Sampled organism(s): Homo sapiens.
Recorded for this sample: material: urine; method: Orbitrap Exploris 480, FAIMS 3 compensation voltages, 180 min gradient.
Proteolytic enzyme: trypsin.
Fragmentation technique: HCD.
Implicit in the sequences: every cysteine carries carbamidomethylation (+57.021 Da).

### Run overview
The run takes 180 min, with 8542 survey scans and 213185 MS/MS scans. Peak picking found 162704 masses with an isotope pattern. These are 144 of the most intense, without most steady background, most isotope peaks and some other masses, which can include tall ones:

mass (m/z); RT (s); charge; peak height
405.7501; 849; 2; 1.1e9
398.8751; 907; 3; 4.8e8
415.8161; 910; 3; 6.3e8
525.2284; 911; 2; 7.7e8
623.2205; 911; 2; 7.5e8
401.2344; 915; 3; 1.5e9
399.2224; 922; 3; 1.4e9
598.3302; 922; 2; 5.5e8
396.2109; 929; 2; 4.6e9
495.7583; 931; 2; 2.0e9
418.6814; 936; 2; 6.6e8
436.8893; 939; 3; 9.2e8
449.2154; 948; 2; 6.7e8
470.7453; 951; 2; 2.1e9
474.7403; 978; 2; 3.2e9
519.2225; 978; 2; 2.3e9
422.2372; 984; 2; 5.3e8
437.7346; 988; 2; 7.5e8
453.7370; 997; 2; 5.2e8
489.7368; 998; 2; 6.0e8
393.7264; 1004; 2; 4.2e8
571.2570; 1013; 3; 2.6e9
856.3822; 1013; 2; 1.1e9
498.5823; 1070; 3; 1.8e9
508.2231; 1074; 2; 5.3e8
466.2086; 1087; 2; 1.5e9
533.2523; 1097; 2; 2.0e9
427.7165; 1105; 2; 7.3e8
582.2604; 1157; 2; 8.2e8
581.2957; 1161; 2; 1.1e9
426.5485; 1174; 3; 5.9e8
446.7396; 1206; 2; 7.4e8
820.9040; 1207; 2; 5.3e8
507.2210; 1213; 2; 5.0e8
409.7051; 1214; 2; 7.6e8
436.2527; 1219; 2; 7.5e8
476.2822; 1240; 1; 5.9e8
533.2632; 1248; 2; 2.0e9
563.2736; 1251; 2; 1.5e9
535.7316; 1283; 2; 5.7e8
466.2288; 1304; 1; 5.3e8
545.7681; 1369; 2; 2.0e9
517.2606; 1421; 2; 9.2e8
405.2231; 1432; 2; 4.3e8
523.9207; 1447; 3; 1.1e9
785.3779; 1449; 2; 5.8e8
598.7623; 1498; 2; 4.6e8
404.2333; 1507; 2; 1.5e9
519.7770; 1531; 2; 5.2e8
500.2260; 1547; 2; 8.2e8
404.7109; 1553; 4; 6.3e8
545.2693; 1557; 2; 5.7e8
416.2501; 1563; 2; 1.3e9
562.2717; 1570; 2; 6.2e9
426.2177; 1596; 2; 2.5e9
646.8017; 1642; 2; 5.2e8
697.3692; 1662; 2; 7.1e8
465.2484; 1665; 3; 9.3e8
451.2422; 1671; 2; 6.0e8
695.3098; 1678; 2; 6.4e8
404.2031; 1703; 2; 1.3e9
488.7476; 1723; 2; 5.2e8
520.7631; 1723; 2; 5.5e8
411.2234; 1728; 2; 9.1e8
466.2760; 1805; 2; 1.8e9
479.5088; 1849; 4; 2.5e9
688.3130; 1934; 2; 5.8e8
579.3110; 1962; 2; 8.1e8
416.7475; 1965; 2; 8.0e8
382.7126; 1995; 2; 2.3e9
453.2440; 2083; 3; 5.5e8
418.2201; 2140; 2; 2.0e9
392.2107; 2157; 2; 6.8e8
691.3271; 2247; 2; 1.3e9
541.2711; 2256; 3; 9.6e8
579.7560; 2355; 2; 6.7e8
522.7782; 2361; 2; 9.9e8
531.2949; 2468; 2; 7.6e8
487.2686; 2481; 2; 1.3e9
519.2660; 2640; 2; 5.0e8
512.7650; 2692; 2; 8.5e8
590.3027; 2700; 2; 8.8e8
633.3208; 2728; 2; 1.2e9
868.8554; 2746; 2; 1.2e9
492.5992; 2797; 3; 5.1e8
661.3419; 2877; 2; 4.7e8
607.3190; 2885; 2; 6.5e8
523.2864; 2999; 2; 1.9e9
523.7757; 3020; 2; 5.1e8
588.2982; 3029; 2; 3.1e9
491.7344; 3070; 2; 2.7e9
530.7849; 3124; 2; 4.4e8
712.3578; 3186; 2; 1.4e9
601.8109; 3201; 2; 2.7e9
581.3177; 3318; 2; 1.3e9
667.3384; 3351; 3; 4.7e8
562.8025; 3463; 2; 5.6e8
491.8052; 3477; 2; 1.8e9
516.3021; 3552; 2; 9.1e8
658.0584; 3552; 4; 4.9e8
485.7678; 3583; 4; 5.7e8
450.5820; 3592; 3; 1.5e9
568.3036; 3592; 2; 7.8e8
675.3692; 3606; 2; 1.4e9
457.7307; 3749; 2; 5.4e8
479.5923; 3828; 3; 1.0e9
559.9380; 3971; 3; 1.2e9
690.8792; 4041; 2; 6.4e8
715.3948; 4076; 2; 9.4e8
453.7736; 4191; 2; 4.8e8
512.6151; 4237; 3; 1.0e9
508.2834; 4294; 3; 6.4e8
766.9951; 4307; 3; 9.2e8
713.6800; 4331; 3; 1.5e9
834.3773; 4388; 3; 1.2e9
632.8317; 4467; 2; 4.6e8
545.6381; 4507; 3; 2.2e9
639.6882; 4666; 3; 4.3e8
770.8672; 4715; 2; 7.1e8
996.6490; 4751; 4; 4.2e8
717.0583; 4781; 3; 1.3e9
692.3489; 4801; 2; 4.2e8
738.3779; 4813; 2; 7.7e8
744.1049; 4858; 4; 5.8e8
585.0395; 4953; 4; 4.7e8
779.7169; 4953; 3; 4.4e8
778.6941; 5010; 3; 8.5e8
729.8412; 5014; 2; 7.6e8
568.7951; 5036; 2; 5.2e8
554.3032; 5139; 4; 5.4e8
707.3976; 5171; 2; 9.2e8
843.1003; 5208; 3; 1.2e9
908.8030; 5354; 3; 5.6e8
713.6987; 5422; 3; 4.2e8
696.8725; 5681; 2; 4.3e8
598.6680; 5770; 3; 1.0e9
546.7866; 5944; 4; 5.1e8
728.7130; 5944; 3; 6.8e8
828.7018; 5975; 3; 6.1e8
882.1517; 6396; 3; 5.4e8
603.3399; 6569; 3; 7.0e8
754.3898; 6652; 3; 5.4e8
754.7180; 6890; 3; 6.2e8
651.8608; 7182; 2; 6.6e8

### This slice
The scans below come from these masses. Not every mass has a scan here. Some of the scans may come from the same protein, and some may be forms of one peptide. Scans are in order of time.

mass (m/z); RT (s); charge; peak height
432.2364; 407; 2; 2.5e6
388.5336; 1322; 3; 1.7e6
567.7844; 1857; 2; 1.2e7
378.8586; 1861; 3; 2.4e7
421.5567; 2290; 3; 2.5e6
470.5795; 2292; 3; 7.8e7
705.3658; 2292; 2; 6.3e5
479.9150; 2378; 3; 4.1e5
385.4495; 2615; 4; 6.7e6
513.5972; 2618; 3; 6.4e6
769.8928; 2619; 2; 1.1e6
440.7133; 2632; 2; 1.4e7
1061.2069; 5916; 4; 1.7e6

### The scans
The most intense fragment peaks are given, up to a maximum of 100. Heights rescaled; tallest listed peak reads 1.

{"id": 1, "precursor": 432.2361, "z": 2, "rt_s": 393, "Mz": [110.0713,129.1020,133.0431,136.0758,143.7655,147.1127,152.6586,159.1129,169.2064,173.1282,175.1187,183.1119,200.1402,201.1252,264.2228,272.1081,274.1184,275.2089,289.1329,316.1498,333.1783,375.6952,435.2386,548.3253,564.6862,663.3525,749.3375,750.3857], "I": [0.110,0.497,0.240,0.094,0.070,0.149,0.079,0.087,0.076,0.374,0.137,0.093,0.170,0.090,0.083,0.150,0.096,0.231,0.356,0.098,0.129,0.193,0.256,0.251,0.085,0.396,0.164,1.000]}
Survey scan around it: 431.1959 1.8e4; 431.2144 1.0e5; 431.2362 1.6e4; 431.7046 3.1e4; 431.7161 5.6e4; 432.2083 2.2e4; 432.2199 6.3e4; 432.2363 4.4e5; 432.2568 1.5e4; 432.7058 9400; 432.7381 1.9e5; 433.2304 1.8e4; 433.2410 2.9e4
Peptide: LSDLCKK
Probability: 0.99
From: Immunoglobulin J chain (JCHAIN, P01591)
Labelled peaks:
ion	m/z
y(1)-H2O	129.10
Imm-C(cam)	133.04
y(1)	147.11
a(2)	173.13
b(2)-H2O	183.11
b(2)	201.13
y(2)	275.21
CK internal	289.13
b(3)	316.15
y(6)++	375.70
y(3)	435.24
y(4)	548.33
y(5)	663.35
y(6)	750.39

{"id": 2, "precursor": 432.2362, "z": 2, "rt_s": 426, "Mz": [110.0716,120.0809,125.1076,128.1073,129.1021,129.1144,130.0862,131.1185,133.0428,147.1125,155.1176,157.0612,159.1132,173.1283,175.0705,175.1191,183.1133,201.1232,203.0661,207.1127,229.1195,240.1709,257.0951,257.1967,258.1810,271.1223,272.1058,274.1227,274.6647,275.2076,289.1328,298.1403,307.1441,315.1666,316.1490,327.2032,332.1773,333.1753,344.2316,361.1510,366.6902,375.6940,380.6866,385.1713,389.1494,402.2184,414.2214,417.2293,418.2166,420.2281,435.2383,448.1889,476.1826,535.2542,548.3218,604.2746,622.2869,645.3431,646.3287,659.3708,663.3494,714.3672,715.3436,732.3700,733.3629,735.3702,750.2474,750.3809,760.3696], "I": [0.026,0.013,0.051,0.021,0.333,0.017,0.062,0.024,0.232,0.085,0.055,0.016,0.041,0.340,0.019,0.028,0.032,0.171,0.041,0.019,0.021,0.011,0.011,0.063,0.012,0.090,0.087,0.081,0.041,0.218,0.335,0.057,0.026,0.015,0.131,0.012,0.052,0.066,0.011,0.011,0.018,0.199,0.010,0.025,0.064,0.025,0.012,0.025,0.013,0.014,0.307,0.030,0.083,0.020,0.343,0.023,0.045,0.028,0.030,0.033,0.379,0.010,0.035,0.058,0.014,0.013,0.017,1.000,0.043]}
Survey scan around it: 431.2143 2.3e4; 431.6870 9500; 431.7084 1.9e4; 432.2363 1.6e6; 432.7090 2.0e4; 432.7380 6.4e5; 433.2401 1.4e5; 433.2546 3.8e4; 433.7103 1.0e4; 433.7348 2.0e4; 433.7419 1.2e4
Same precursor as scan 1. Recurring here: that scan's b(3), y(1), y(2), y(3), y(4), y(5), y(6) and y(6)++.
Peptide: LSDLCKK
Probability: 0.99
From: Immunoglobulin J chain (JCHAIN, P01591)
Labelled peaks:
ion	m/z
y(1)-H2O	129.10
y(1)-NH3	130.09
Imm-C(cam)	133.04
y(1)	147.11
a(2)	173.13
SD-CO internal	175.07
b(2)-H2O	183.11
b(2)	201.12
SD internal	203.07
DL internal	229.12
y(2)-H2O	257.20
y(2)-NH3	258.18
LC internal	274.12
y(4)++	274.66
y(2)	275.21
CK internal	289.13
b(3)-H2O	298.14
b(3)	316.15
y(5)++	332.18
y(6)-H2O++	366.69
y(6)++	375.69
DLC internal	389.15
LCK internal	402.22
y(3)-H2O	417.23
y(3)	435.24
SDLC internal	476.18
y(4)	548.32
y(5)-H2O	645.34
y(5)-NH3	646.33
y(5)	663.35
y(6)-H2O	732.37
y(6)	750.38

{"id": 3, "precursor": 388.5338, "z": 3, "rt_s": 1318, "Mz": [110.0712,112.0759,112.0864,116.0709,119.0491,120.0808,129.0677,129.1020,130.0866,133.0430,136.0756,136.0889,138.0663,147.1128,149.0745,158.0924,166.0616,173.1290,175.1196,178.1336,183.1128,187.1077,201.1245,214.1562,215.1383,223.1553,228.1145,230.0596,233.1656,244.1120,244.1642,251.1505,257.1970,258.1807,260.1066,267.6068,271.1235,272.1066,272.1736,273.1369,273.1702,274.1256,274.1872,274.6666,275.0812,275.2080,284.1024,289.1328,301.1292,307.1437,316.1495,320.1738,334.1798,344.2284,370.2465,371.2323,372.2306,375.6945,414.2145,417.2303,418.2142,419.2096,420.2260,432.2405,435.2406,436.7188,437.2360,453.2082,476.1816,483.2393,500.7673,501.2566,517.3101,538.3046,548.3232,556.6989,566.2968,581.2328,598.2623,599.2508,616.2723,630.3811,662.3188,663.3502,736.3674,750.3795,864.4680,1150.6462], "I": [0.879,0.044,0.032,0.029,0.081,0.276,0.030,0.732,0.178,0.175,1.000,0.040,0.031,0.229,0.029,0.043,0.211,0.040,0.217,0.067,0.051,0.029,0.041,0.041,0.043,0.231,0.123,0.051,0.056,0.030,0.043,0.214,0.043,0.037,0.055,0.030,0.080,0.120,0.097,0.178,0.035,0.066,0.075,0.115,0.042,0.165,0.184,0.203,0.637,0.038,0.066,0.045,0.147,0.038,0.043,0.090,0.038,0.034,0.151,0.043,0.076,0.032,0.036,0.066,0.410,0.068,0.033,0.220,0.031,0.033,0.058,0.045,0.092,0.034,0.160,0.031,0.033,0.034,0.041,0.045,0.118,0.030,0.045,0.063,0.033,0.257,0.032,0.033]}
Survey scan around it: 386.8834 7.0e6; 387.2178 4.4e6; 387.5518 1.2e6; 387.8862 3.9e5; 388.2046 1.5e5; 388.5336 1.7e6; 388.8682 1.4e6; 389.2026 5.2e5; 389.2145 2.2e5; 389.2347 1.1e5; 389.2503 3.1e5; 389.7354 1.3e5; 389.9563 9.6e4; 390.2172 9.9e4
Relative to scan 2, the neutral mass is about 300.12 Da heavier. Shared peaks include that scan's y(1), y(2), y(3), y(4), y(4)++, y(5), y(6) and y(6)++. Moved by the same mass: scan 2's b(3) to 616.27 (b(5) here).
Peptide: YHLSDLCKK
Probability: 0.99
From: Immunoglobulin J chain (JCHAIN, P01591)
Labelled peaks:
ion	m/z
Imm-H	110.07
y(1)-H2O	129.10
y(1)-NH3	130.09
Imm-C(cam)	133.04
Imm-Y	136.08
y(1)	147.11
LS-CO internal	173.13
LS-H2O internal	183.11
LS internal	201.12
HL-CO internal	223.16
HL internal	251.15
y(2)-H2O	257.20
y(2)-NH3	258.18
a(2)	273.14
y(4)++	274.67
y(2)	275.21
CK internal	289.13
b(2)	301.13
LSD internal	316.15
y(8)+++	334.18
y(6)++	375.69
b(3)	414.21
y(3)-H2O	417.23
y(3)-NH3	418.21
y(7)++	432.24
y(3)	435.24
HLSD internal	453.21
SDLC internal	476.18
b(4)-H2O	483.24
y(8)++	500.77
y(4)	548.32
b(5)-H2O	598.26
b(5)	616.27
y(5)	663.35
y(6)	750.38

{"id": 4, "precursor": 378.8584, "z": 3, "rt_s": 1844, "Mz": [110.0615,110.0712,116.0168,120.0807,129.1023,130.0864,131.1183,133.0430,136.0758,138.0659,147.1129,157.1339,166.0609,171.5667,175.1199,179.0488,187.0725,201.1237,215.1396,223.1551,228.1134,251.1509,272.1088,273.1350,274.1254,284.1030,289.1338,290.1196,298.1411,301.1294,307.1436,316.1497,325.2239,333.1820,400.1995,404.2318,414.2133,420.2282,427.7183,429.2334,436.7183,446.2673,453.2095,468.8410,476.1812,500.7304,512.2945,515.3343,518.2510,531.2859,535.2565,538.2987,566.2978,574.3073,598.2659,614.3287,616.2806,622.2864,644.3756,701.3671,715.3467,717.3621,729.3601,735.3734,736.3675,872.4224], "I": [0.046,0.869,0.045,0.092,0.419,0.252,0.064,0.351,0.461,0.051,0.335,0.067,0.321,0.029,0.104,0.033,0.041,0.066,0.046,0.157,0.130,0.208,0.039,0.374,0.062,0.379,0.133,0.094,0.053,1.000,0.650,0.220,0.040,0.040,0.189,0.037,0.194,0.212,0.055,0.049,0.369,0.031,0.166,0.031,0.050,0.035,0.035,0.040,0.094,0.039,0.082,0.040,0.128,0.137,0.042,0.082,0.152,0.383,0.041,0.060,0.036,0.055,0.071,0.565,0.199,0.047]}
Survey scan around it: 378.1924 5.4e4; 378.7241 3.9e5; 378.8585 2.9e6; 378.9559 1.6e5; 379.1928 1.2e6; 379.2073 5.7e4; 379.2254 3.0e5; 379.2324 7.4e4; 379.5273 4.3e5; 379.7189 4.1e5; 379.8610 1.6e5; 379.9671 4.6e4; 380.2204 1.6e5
Peptide: VYHLSDLCK
Probability: 0.99
From: Immunoglobulin J chain (JCHAIN, P01591)
Labelled peaks:
ion	m/z
Imm-H	110.07
y(1)-H2O	129.10
y(1)-NH3	130.09
Imm-C(cam)	133.04
Imm-Y	136.08
y(1)	147.11
LS internal	201.12
HL-CO internal	223.16
HL internal	251.15
YH-CO internal	273.14
y(2)-H2O	289.13
y(2)-NH3	290.12
LSD-H2O internal	298.14
YH internal	301.13
y(2)	307.14
LSD internal	316.15
b(3)	400.20
YHL internal	414.21
y(3)	420.23
y(7)-H2O++	427.72
LSDL internal	429.23
y(7)++	436.72
HLSD internal	453.21
SDLC internal	476.18
y(8)++	518.25
y(4)	535.26
y(5)	622.29
b(6)	715.35
y(6)-H2O	717.36
y(6)	735.37
y(7)	872.42

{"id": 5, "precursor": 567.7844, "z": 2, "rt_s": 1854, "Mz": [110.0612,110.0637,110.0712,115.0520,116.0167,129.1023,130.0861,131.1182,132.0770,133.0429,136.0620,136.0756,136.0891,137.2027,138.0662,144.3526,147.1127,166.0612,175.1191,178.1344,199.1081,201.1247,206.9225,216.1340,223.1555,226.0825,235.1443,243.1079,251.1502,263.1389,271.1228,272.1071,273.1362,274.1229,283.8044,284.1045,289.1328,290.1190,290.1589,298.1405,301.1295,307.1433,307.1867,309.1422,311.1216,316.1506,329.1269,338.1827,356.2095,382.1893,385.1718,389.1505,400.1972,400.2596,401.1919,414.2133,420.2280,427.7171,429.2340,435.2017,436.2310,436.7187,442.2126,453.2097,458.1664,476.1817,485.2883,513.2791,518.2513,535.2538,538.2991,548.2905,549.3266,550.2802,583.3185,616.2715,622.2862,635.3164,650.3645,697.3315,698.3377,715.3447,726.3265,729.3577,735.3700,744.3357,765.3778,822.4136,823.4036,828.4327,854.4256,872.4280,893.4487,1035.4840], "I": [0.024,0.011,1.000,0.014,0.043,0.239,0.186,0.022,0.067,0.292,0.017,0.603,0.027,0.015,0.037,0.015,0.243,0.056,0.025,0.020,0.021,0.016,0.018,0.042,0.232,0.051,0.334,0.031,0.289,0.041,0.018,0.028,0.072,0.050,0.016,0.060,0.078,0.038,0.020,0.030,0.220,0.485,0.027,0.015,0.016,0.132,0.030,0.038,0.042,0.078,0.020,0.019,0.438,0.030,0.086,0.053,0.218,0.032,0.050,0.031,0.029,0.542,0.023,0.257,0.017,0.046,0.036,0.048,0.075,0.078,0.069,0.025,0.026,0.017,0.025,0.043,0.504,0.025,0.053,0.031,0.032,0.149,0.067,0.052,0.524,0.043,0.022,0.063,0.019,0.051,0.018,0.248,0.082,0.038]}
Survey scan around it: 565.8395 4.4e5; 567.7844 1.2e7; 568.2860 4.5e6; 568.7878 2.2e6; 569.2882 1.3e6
Same neutral mass as scan 4, in a different charge state and at about the same time. The peaks in common include that scan's y(2), y(3), y(4), y(5), y(6), y(7), y(7)++ and y(8)++.
Peptide: VYHLSDLCK
Probability: 0.99
From: Immunoglobulin J chain (JCHAIN, P01591)
Labelled peaks:
ion	m/z
Imm-H	110.07
y(1)-H2O	129.10
y(1)-NH3	130.09
Imm-C(cam)	133.04
Imm-Y	136.08
y(1)	147.11
LS internal	201.12
HL-CO internal	223.16
a(2)	235.14
HL internal	251.15
b(2)	263.14
YH-CO internal	273.14
LC internal	274.12
y(2)-H2O	289.13
y(2)-NH3	290.12
LSD-H2O internal	298.14
YH internal	301.13
y(2)	307.14
LSD internal	316.15
HLS internal	338.18
b(3)-H2O	382.19
DLC internal	389.15
b(3)	400.20
YHL internal	414.21
y(3)	420.23
y(7)-H2O++	427.72
LSDL internal	429.23
y(7)++	436.72
HLSD internal	453.21
SDLC internal	476.18
a(4)	485.29
b(4)	513.28
y(8)++	518.25
y(4)	535.25
y(5)	622.29
b(6)-H2O	697.33
b(6)	715.34
y(6)	735.37
b(7)	828.43
y(7)-H2O	854.43
y(7)	872.43
y(8)	1035.48

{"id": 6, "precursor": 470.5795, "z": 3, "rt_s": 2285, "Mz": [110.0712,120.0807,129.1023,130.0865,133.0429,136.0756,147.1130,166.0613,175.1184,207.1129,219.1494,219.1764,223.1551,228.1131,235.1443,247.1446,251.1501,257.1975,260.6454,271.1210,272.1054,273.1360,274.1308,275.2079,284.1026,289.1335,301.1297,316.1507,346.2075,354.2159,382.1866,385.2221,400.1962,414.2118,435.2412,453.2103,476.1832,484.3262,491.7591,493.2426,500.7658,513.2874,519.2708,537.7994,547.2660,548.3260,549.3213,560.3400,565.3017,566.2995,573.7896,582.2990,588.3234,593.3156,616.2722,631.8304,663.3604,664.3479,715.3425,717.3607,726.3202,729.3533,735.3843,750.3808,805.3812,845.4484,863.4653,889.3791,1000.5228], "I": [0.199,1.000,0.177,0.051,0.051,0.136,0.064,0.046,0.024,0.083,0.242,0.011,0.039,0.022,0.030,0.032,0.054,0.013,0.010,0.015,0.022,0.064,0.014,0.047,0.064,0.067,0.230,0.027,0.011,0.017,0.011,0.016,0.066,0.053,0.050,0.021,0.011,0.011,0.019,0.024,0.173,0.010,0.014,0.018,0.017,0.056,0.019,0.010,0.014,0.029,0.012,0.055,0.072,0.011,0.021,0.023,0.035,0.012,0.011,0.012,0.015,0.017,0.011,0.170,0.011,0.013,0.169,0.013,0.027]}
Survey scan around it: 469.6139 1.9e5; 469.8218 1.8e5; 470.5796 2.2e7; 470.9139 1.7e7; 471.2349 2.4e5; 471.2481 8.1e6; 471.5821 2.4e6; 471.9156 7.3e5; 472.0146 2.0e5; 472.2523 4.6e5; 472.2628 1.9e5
Relative to scan 3, the neutral mass is about 246.14 Da heavier. The peaks in common include scan 3's y(1), y(2), y(3), y(4), y(6) and y(8)++. Shifted by that mass: scan 3's b(2) to 547.27 (b(4) here).
Peptide: FVYHLSDLCKK
Probability: 0.99
From: Immunoglobulin J chain (JCHAIN, P01591)
Labelled peaks:
ion	m/z
Imm-H	110.07
Imm-F	120.08
y(1)-H2O	129.10
y(1)-NH3	130.09
Imm-C(cam)	133.04
Imm-Y	136.08
y(1)	147.11
a(2)	219.15
HL-CO internal	223.16
b(2)	247.14
HL internal	251.15
y(2)-H2O	257.20
YH-CO internal	273.14
y(2)	275.21
CK internal	289.13
YH internal	301.13
LSD internal	316.15
VYH internal	400.20
YHL internal	414.21
y(3)	435.24
HLSD internal	453.21
SDLC internal	476.18
y(8)-H2O++	491.76
y(8)++	500.77
a(4)	519.27
b(4)	547.27
y(4)	548.33
y(9)-NH3++	573.79
y(9)++	582.30
y(10)++	631.83
y(6)	750.38
y(7)-H2O	845.45
y(7)	863.47
y(8)	1000.52

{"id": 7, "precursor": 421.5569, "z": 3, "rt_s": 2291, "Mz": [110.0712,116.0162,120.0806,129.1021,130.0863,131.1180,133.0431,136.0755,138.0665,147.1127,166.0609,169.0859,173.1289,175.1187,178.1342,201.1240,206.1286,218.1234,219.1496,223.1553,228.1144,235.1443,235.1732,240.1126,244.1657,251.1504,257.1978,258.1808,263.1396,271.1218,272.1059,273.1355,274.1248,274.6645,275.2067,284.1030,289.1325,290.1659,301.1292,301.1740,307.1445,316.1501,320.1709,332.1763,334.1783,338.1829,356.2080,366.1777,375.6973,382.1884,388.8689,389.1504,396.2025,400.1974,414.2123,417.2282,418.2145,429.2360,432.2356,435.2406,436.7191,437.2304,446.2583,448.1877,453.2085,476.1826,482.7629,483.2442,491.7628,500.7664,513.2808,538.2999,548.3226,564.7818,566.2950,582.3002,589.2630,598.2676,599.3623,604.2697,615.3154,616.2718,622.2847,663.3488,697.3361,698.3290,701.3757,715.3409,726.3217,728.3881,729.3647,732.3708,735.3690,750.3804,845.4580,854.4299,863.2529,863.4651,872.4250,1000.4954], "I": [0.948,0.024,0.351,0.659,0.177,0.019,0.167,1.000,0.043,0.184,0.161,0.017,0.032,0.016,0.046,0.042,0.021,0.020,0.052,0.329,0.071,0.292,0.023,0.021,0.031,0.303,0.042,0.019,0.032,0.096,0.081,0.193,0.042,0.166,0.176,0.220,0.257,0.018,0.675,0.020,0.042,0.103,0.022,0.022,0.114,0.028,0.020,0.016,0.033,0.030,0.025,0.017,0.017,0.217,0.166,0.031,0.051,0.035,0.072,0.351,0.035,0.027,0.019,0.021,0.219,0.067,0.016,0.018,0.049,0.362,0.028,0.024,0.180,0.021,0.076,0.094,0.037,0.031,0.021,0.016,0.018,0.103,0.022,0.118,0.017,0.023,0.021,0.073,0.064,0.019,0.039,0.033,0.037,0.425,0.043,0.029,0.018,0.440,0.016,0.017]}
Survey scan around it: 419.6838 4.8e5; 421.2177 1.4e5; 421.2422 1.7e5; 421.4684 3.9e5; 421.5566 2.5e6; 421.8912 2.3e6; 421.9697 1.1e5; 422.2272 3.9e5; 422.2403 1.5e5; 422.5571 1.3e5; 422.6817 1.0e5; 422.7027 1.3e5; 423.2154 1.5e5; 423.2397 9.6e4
Relative to scan 3, this peptide measures about 99.07 Da heavier. The peaks in common include that scan's y(4), y(4)++, y(5), y(6), y(6)++, y(7)++, y(8)++ and y(8)+++. Moved by the same mass: scan 3's b(2) to 400.20 (b(3) here), b(3) to 513.28 (b(4) here), b(5) to 715.34 (b(6) here).
Peptide: VYHLSDLCKK
Probability: 0.99
From: Immunoglobulin J chain (JCHAIN, P01591)
Labelled peaks:
ion	m/z
Imm-H	110.07
y(1)-H2O	129.10
y(1)-NH3	130.09
Imm-C(cam)	133.04
Imm-Y	136.08
y(1)	147.11
LS-CO internal	173.13
LS internal	201.12
y(3)++	218.12
HL-CO internal	223.16
a(2)	235.14
HL internal	251.15
y(2)-H2O	257.20
y(2)-NH3	258.18
b(2)	263.14
YH-CO internal	273.14
y(4)++	274.66
y(2)	275.21
CK internal	289.13
YH internal	301.13
LSD internal	316.15
HLS-H2O internal	320.17
y(5)++	332.18
y(8)+++	334.18
HLS internal	338.18
y(6)++	375.70
b(3)-H2O	382.19
DLC internal	389.15
b(3)	400.20
YHL internal	414.21
y(3)-H2O	417.23
y(3)-NH3	418.21
LSDL internal	429.24
y(7)++	432.24
y(3)	435.24
HLSD internal	453.21
SDLC internal	476.18
y(8)-H2O++	491.76
y(8)++	500.77
b(4)	513.28
y(4)	548.32
y(9)++	582.30
y(5)	663.35
b(6)-H2O	697.34
b(6)	715.34
y(6)-H2O	732.37
y(6)	750.38
y(7)-H2O	845.46
y(7)	863.47

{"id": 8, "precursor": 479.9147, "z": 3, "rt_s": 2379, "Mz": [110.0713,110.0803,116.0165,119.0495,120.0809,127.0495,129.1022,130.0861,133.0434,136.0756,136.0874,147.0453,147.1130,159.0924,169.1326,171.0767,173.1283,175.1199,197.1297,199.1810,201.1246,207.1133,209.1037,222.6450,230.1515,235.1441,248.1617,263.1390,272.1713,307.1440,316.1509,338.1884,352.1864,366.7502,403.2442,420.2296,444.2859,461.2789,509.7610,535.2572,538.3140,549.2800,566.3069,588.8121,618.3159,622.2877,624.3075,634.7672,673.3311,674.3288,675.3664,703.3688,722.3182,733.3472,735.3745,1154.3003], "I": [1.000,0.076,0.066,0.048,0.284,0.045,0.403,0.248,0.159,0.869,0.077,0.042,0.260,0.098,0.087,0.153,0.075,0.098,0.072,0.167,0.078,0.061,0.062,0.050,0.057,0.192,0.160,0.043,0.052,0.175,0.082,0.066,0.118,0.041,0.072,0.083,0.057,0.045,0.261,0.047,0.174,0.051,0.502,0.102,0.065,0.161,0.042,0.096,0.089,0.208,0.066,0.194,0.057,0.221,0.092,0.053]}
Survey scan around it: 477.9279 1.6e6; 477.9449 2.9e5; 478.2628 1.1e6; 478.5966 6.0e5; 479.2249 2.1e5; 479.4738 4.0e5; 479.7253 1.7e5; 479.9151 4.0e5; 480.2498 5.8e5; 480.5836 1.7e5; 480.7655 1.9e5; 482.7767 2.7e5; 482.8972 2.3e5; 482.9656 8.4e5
Against scan 5, the neutral mass is about 303.17 Da heavier. The peaks in common include that scan's y(1), y(2), y(3), y(4), y(5) and y(6). Shifted by that mass: scan 5's b(2) to 566.31 (b(4) here), b(3) to 703.37 (b(5) here).
Peptide: RFVYHLSDLCK
Probability: 0.99
From: Immunoglobulin J chain (JCHAIN, P01591)
Labelled peaks:
ion	m/z
Imm-H	110.07
Imm-F	120.08
y(1)-H2O	129.10
y(1)-NH3	130.09
Imm-C(cam)	133.04
Imm-Y	136.08
y(1)	147.11
LS-CO internal	173.13
LS internal	201.12
VY-CO internal	235.14
VY internal	263.14
y(2)	307.14
LSD internal	316.15
b(5)++	352.19
b(3)	403.24
y(3)	420.23
b(8)++	509.76
y(4)	535.26
a(4)	538.31
b(4)-NH3	549.28
b(4)	566.31
y(5)	622.29
b(5)	703.37
y(6)	735.37

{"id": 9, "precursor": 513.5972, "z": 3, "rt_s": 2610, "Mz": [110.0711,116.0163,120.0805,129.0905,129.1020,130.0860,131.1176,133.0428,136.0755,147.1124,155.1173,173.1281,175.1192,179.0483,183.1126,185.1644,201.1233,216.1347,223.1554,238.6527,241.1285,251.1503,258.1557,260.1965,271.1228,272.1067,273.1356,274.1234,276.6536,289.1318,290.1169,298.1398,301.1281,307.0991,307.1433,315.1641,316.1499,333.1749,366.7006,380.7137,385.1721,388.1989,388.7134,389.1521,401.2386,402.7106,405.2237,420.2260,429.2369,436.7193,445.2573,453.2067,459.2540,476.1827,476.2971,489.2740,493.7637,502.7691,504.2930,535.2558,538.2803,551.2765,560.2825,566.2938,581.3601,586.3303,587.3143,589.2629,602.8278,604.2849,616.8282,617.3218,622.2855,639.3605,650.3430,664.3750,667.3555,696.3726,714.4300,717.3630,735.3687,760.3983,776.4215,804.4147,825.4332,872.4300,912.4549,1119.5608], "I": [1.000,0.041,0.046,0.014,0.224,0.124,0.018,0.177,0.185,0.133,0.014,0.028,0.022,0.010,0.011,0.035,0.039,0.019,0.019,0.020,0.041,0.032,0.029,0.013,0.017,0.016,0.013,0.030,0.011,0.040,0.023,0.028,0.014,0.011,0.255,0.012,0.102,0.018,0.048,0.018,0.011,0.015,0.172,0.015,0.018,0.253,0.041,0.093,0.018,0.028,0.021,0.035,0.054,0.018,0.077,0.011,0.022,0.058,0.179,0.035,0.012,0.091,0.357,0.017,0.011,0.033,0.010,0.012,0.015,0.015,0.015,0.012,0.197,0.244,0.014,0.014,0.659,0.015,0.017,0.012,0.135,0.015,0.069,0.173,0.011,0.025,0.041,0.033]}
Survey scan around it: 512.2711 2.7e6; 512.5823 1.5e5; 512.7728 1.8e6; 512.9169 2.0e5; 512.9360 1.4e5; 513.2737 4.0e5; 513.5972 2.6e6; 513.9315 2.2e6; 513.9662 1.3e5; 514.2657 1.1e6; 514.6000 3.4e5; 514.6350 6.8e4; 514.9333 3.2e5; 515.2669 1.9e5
Against scan 8, the neutral mass is about 101.05 Da heavier. The peaks in common include that scan's y(1), y(2), y(3), y(4), y(5) and y(6). Moved by the same mass, divided by the ion's charge: scan 8's b(3) to 504.29 (b(4) here), b(4) to 667.36 (b(5) here), b(5) to 804.41 (b(6) here), b(5)++ to 402.71 (b(6)++ here), b(8)++ to 560.28 (b(9)++ here).
Peptide: TRFVYHLSDLCK
Probability: 0.99
From: Immunoglobulin J chain (JCHAIN, P01591)
Labelled peaks:
ion	m/z
Imm-H	110.07
Imm-F	120.08
y(1)-H2O	129.10
y(1)-NH3	130.09
Imm-C(cam)	133.04
Imm-Y	136.08
y(1)	147.11
LS-CO internal	173.13
LS-H2O internal	183.11
LS internal	201.12
HL-CO internal	223.16
b(2)-NH3	241.13
HL internal	251.15
b(2)	258.16
YH-CO internal	273.14
LC internal	274.12
y(2)-H2O	289.13
y(2)-NH3	290.12
LSD-H2O internal	298.14
YH internal	301.13
y(2)	307.14
LSD internal	316.15
b(3)-NH3	388.20
DLC internal	389.15
b(6)++	402.71
b(3)	405.22
y(3)	420.23
LSDL internal	429.24
y(7)++	436.72
HLSD internal	453.21
b(7)++	459.25
SDLC internal	476.18
a(4)	476.30
b(8)-H2O++	493.76
b(8)++	502.77
b(4)	504.29
y(4)	535.26
b(9)-H2O++	551.28
b(9)++	560.28
b(10)++	616.83
y(5)	622.29
a(5)	639.36
b(5)	667.36
y(6)-H2O	717.36
y(6)	735.37
a(6)	776.42
b(6)	804.41
y(7)	872.43
b(9)	1119.56

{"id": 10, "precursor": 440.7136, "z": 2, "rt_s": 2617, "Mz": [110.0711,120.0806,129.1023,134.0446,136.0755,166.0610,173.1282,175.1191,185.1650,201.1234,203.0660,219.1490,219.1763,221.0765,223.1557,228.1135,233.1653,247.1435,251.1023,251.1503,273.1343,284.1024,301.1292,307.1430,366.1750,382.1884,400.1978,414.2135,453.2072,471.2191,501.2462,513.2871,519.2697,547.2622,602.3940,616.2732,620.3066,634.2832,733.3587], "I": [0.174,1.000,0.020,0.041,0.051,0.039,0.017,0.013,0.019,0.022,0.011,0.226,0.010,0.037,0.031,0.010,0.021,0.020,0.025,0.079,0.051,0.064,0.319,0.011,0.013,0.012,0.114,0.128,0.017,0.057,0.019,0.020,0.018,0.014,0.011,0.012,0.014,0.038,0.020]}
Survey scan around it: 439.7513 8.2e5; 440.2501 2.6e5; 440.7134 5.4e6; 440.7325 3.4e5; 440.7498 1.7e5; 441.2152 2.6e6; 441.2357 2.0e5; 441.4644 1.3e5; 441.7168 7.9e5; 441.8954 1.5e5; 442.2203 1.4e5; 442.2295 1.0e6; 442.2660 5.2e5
Compared with scan 6, this peptide measures about 529.30 Da lighter. Shared peaks include scan 6's b(2) and b(4). Moved by the same mass: scan 6's y(6) to 221.08 (y(2) here), y(8) to 471.22 (y(4) here).
Peptide: FVYHLSD
Probability: 0.90
From: Immunoglobulin J chain (JCHAIN, P01591)
Labelled peaks:
ion	m/z
Imm-H	110.07
Imm-F	120.08
y(1)	134.04
Imm-Y	136.08
LS-CO internal	173.13
LS internal	201.12
y(2)-H2O	203.07
a(2)	219.15
y(2)	221.08
HL-CO internal	223.16
b(2)	247.14
HL internal	251.15
YH-CO internal	273.13
YH internal	301.13
VYH internal	400.20
YHL internal	414.21
y(4)-H2O	453.21
y(4)	471.22
YHLS internal	501.25
a(4)	519.27
b(4)	547.26
y(5)-H2O	616.27
y(5)	634.28

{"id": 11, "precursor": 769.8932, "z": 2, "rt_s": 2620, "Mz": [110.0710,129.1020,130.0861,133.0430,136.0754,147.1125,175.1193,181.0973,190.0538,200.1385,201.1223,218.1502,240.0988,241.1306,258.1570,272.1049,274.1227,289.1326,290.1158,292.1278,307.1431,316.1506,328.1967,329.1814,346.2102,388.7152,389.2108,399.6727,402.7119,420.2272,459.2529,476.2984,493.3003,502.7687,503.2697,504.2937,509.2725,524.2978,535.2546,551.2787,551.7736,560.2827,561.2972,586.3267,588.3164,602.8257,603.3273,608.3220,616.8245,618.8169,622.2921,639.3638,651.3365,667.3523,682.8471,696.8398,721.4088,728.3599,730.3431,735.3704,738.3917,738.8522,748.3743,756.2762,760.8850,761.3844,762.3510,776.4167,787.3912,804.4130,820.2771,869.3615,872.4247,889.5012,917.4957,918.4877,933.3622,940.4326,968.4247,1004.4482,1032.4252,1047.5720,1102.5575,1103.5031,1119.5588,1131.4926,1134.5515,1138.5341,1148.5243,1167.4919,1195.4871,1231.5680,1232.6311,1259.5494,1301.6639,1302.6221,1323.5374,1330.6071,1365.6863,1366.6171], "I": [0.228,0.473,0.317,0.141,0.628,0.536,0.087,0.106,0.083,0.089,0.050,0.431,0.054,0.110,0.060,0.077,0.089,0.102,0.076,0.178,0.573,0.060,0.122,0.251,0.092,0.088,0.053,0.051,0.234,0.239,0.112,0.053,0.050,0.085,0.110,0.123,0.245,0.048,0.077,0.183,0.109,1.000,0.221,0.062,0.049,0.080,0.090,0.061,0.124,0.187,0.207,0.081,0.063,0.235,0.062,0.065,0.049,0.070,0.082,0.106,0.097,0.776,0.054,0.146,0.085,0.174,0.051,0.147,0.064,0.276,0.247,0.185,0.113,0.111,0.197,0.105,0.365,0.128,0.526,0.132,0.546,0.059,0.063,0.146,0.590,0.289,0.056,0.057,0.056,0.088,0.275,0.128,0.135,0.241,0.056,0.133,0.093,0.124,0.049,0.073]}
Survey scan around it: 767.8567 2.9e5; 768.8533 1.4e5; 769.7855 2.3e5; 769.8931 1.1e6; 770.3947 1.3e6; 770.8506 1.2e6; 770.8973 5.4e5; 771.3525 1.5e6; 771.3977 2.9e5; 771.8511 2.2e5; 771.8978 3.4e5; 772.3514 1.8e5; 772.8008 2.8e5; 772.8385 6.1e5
The same neutral mass as scan 9, at another charge and at about the same time. The peaks in common include scan 9's b(10)++, y(1), y(2), y(3), y(4), y(5), y(6) and y(7).
Peptide: TRFVYHLSDLCK
Probability: 0.99
From: Immunoglobulin J chain (JCHAIN, P01591)
Labelled peaks:
ion	m/z
Imm-H	110.07
y(1)-H2O	129.10
y(1)-NH3	130.09
Imm-C(cam)	133.04
Imm-Y	136.08
y(1)	147.11
LS internal	201.12
b(2)-NH3	241.13
b(2)	258.16
LC internal	274.12
y(2)-H2O	289.13
y(2)-NH3	290.12
y(2)	307.14
LSD internal	316.15
b(6)++	402.71
y(3)	420.23
b(7)++	459.25
a(4)	476.30
b(8)++	502.77
b(4)	504.29
y(4)	535.25
b(9)-H2O++	551.28
b(9)-NH3++	551.77
b(9)++	560.28
b(10)++	616.82
y(5)	622.29
a(5)	639.36
b(5)	667.35
b(11)++	696.84
y(6)	735.37
precursor-H2O++	760.89
precursor-NH3++	761.38
a(6)	776.42
b(6)-NH3	787.39
b(6)	804.41
y(7)	872.42
a(7)	889.50
b(7)	917.50
b(9)	1119.56
y(9)	1134.55
b(10)	1232.63

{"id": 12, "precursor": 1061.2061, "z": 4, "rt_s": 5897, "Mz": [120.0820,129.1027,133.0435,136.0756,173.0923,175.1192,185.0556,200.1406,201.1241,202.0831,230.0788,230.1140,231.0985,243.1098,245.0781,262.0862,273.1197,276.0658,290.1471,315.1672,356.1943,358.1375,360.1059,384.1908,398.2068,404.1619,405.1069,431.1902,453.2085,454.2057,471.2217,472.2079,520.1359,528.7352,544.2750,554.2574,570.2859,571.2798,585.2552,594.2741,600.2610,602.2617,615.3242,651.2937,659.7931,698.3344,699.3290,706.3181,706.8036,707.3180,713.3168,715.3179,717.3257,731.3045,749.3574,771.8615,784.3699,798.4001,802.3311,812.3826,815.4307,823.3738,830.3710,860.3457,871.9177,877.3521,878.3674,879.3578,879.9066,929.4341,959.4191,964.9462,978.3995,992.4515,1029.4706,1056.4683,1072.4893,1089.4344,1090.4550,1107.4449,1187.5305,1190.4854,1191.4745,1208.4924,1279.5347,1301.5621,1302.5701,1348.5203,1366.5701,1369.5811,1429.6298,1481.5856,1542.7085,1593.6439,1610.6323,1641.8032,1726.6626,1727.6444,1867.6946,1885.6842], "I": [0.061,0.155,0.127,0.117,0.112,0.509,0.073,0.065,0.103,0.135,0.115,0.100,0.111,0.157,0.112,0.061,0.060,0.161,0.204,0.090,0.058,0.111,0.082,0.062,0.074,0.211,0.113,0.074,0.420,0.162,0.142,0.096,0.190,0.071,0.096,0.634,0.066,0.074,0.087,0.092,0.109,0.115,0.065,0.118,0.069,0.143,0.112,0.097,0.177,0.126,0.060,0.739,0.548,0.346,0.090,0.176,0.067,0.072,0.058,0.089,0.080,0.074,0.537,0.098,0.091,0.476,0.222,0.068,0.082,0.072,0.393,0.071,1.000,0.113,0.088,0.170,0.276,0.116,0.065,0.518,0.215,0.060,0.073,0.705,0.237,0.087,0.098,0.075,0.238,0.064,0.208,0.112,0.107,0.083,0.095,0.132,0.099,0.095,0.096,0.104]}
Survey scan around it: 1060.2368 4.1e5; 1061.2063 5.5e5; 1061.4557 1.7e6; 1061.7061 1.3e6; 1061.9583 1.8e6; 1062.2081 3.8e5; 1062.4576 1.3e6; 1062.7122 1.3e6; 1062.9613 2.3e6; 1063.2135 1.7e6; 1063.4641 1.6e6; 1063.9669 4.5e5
Peptide: KCDPTEVELDNQIVTATQSNICDEDSATETCYTYDR
Probability: 0.99
From: Immunoglobulin J chain (JCHAIN, P01591)
Labelled peaks:
ion	m/z
Imm-C(cam)	133.04
Imm-Y	136.08
TA internal	173.09
y(1)	175.12
VT internal	201.12
SN internal	202.08
DN internal	230.08
TQ internal	230.11
TE internal	231.10
NQ internal	243.11
DE internal	245.08
TC internal	262.09
y(2)-NH3	273.12
CD internal	276.07
y(2)	290.15
SNI internal	315.17
NQI internal	356.19
DNQ internal	358.14
DED internal	360.11
b(3)	404.16
CDE internal	405.11
TQSN internal	431.19
y(3)	453.21
LDNQ internal	471.22
ELDN internal	472.21
CDED internal	520.14
y(4)	554.26
b(10)-H2O++	585.26
b(10)++	594.27
b(5)	602.26
b(11)++	651.29
b(12)-H2O++	706.32
b(12)-NH3++	706.80
b(12)++	715.32
y(5)	717.33
b(6)	731.30
b(13)++	771.86
b(14)-H2O++	812.38
b(7)	830.37
b(15)++	871.92
y(6)	877.35
b(8)	959.42
y(7)	978.40
b(9)	1072.49
y(8)-H2O	1089.43
y(8)	1107.44
b(10)	1187.53
y(9)-H2O	1190.49
y(9)-NH3	1191.47
y(9)	1208.49
y(10)	1279.53
b(11)	1301.56
b(11) isotope	1302.57
y(11)	1366.57
b(12)	1429.63
y(12)	1481.59
b(13)	1542.71
y(13)	1610.63
b(14)	1641.80
y(15)-H2O	1867.69
y(15)	1885.68

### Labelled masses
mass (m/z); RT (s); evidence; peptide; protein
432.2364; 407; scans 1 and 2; LSDLCKK; JCHAIN
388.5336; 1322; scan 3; YHLSDLCKK; JCHAIN
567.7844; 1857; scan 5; VYHLSDLCK; JCHAIN
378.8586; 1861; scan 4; VYHLSDLCK; JCHAIN
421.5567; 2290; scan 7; VYHLSDLCKK; JCHAIN
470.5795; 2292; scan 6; FVYHLSDLCKK; JCHAIN
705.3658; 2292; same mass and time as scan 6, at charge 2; FVYHLSDLCKK; JCHAIN
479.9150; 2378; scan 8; RFVYHLSDLCK; JCHAIN
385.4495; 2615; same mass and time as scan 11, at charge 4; TRFVYHLSDLCK; JCHAIN
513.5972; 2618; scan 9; TRFVYHLSDLCK; JCHAIN
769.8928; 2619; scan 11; TRFVYHLSDLCK; JCHAIN
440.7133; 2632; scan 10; FVYHLSD; JCHAIN
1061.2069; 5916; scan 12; KCDPTEVELDNQIVTATQSNICDEDSATETCYTYDR; JCHAIN

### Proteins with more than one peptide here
- Scans 1, 2, 3, 4, 5, 6, 7, 8, 9, 10, 11 and 12: 9 peptides of Immunoglobulin J chain (JCHAIN, P01591). These scans cover residues 81-128 of its 159 residues.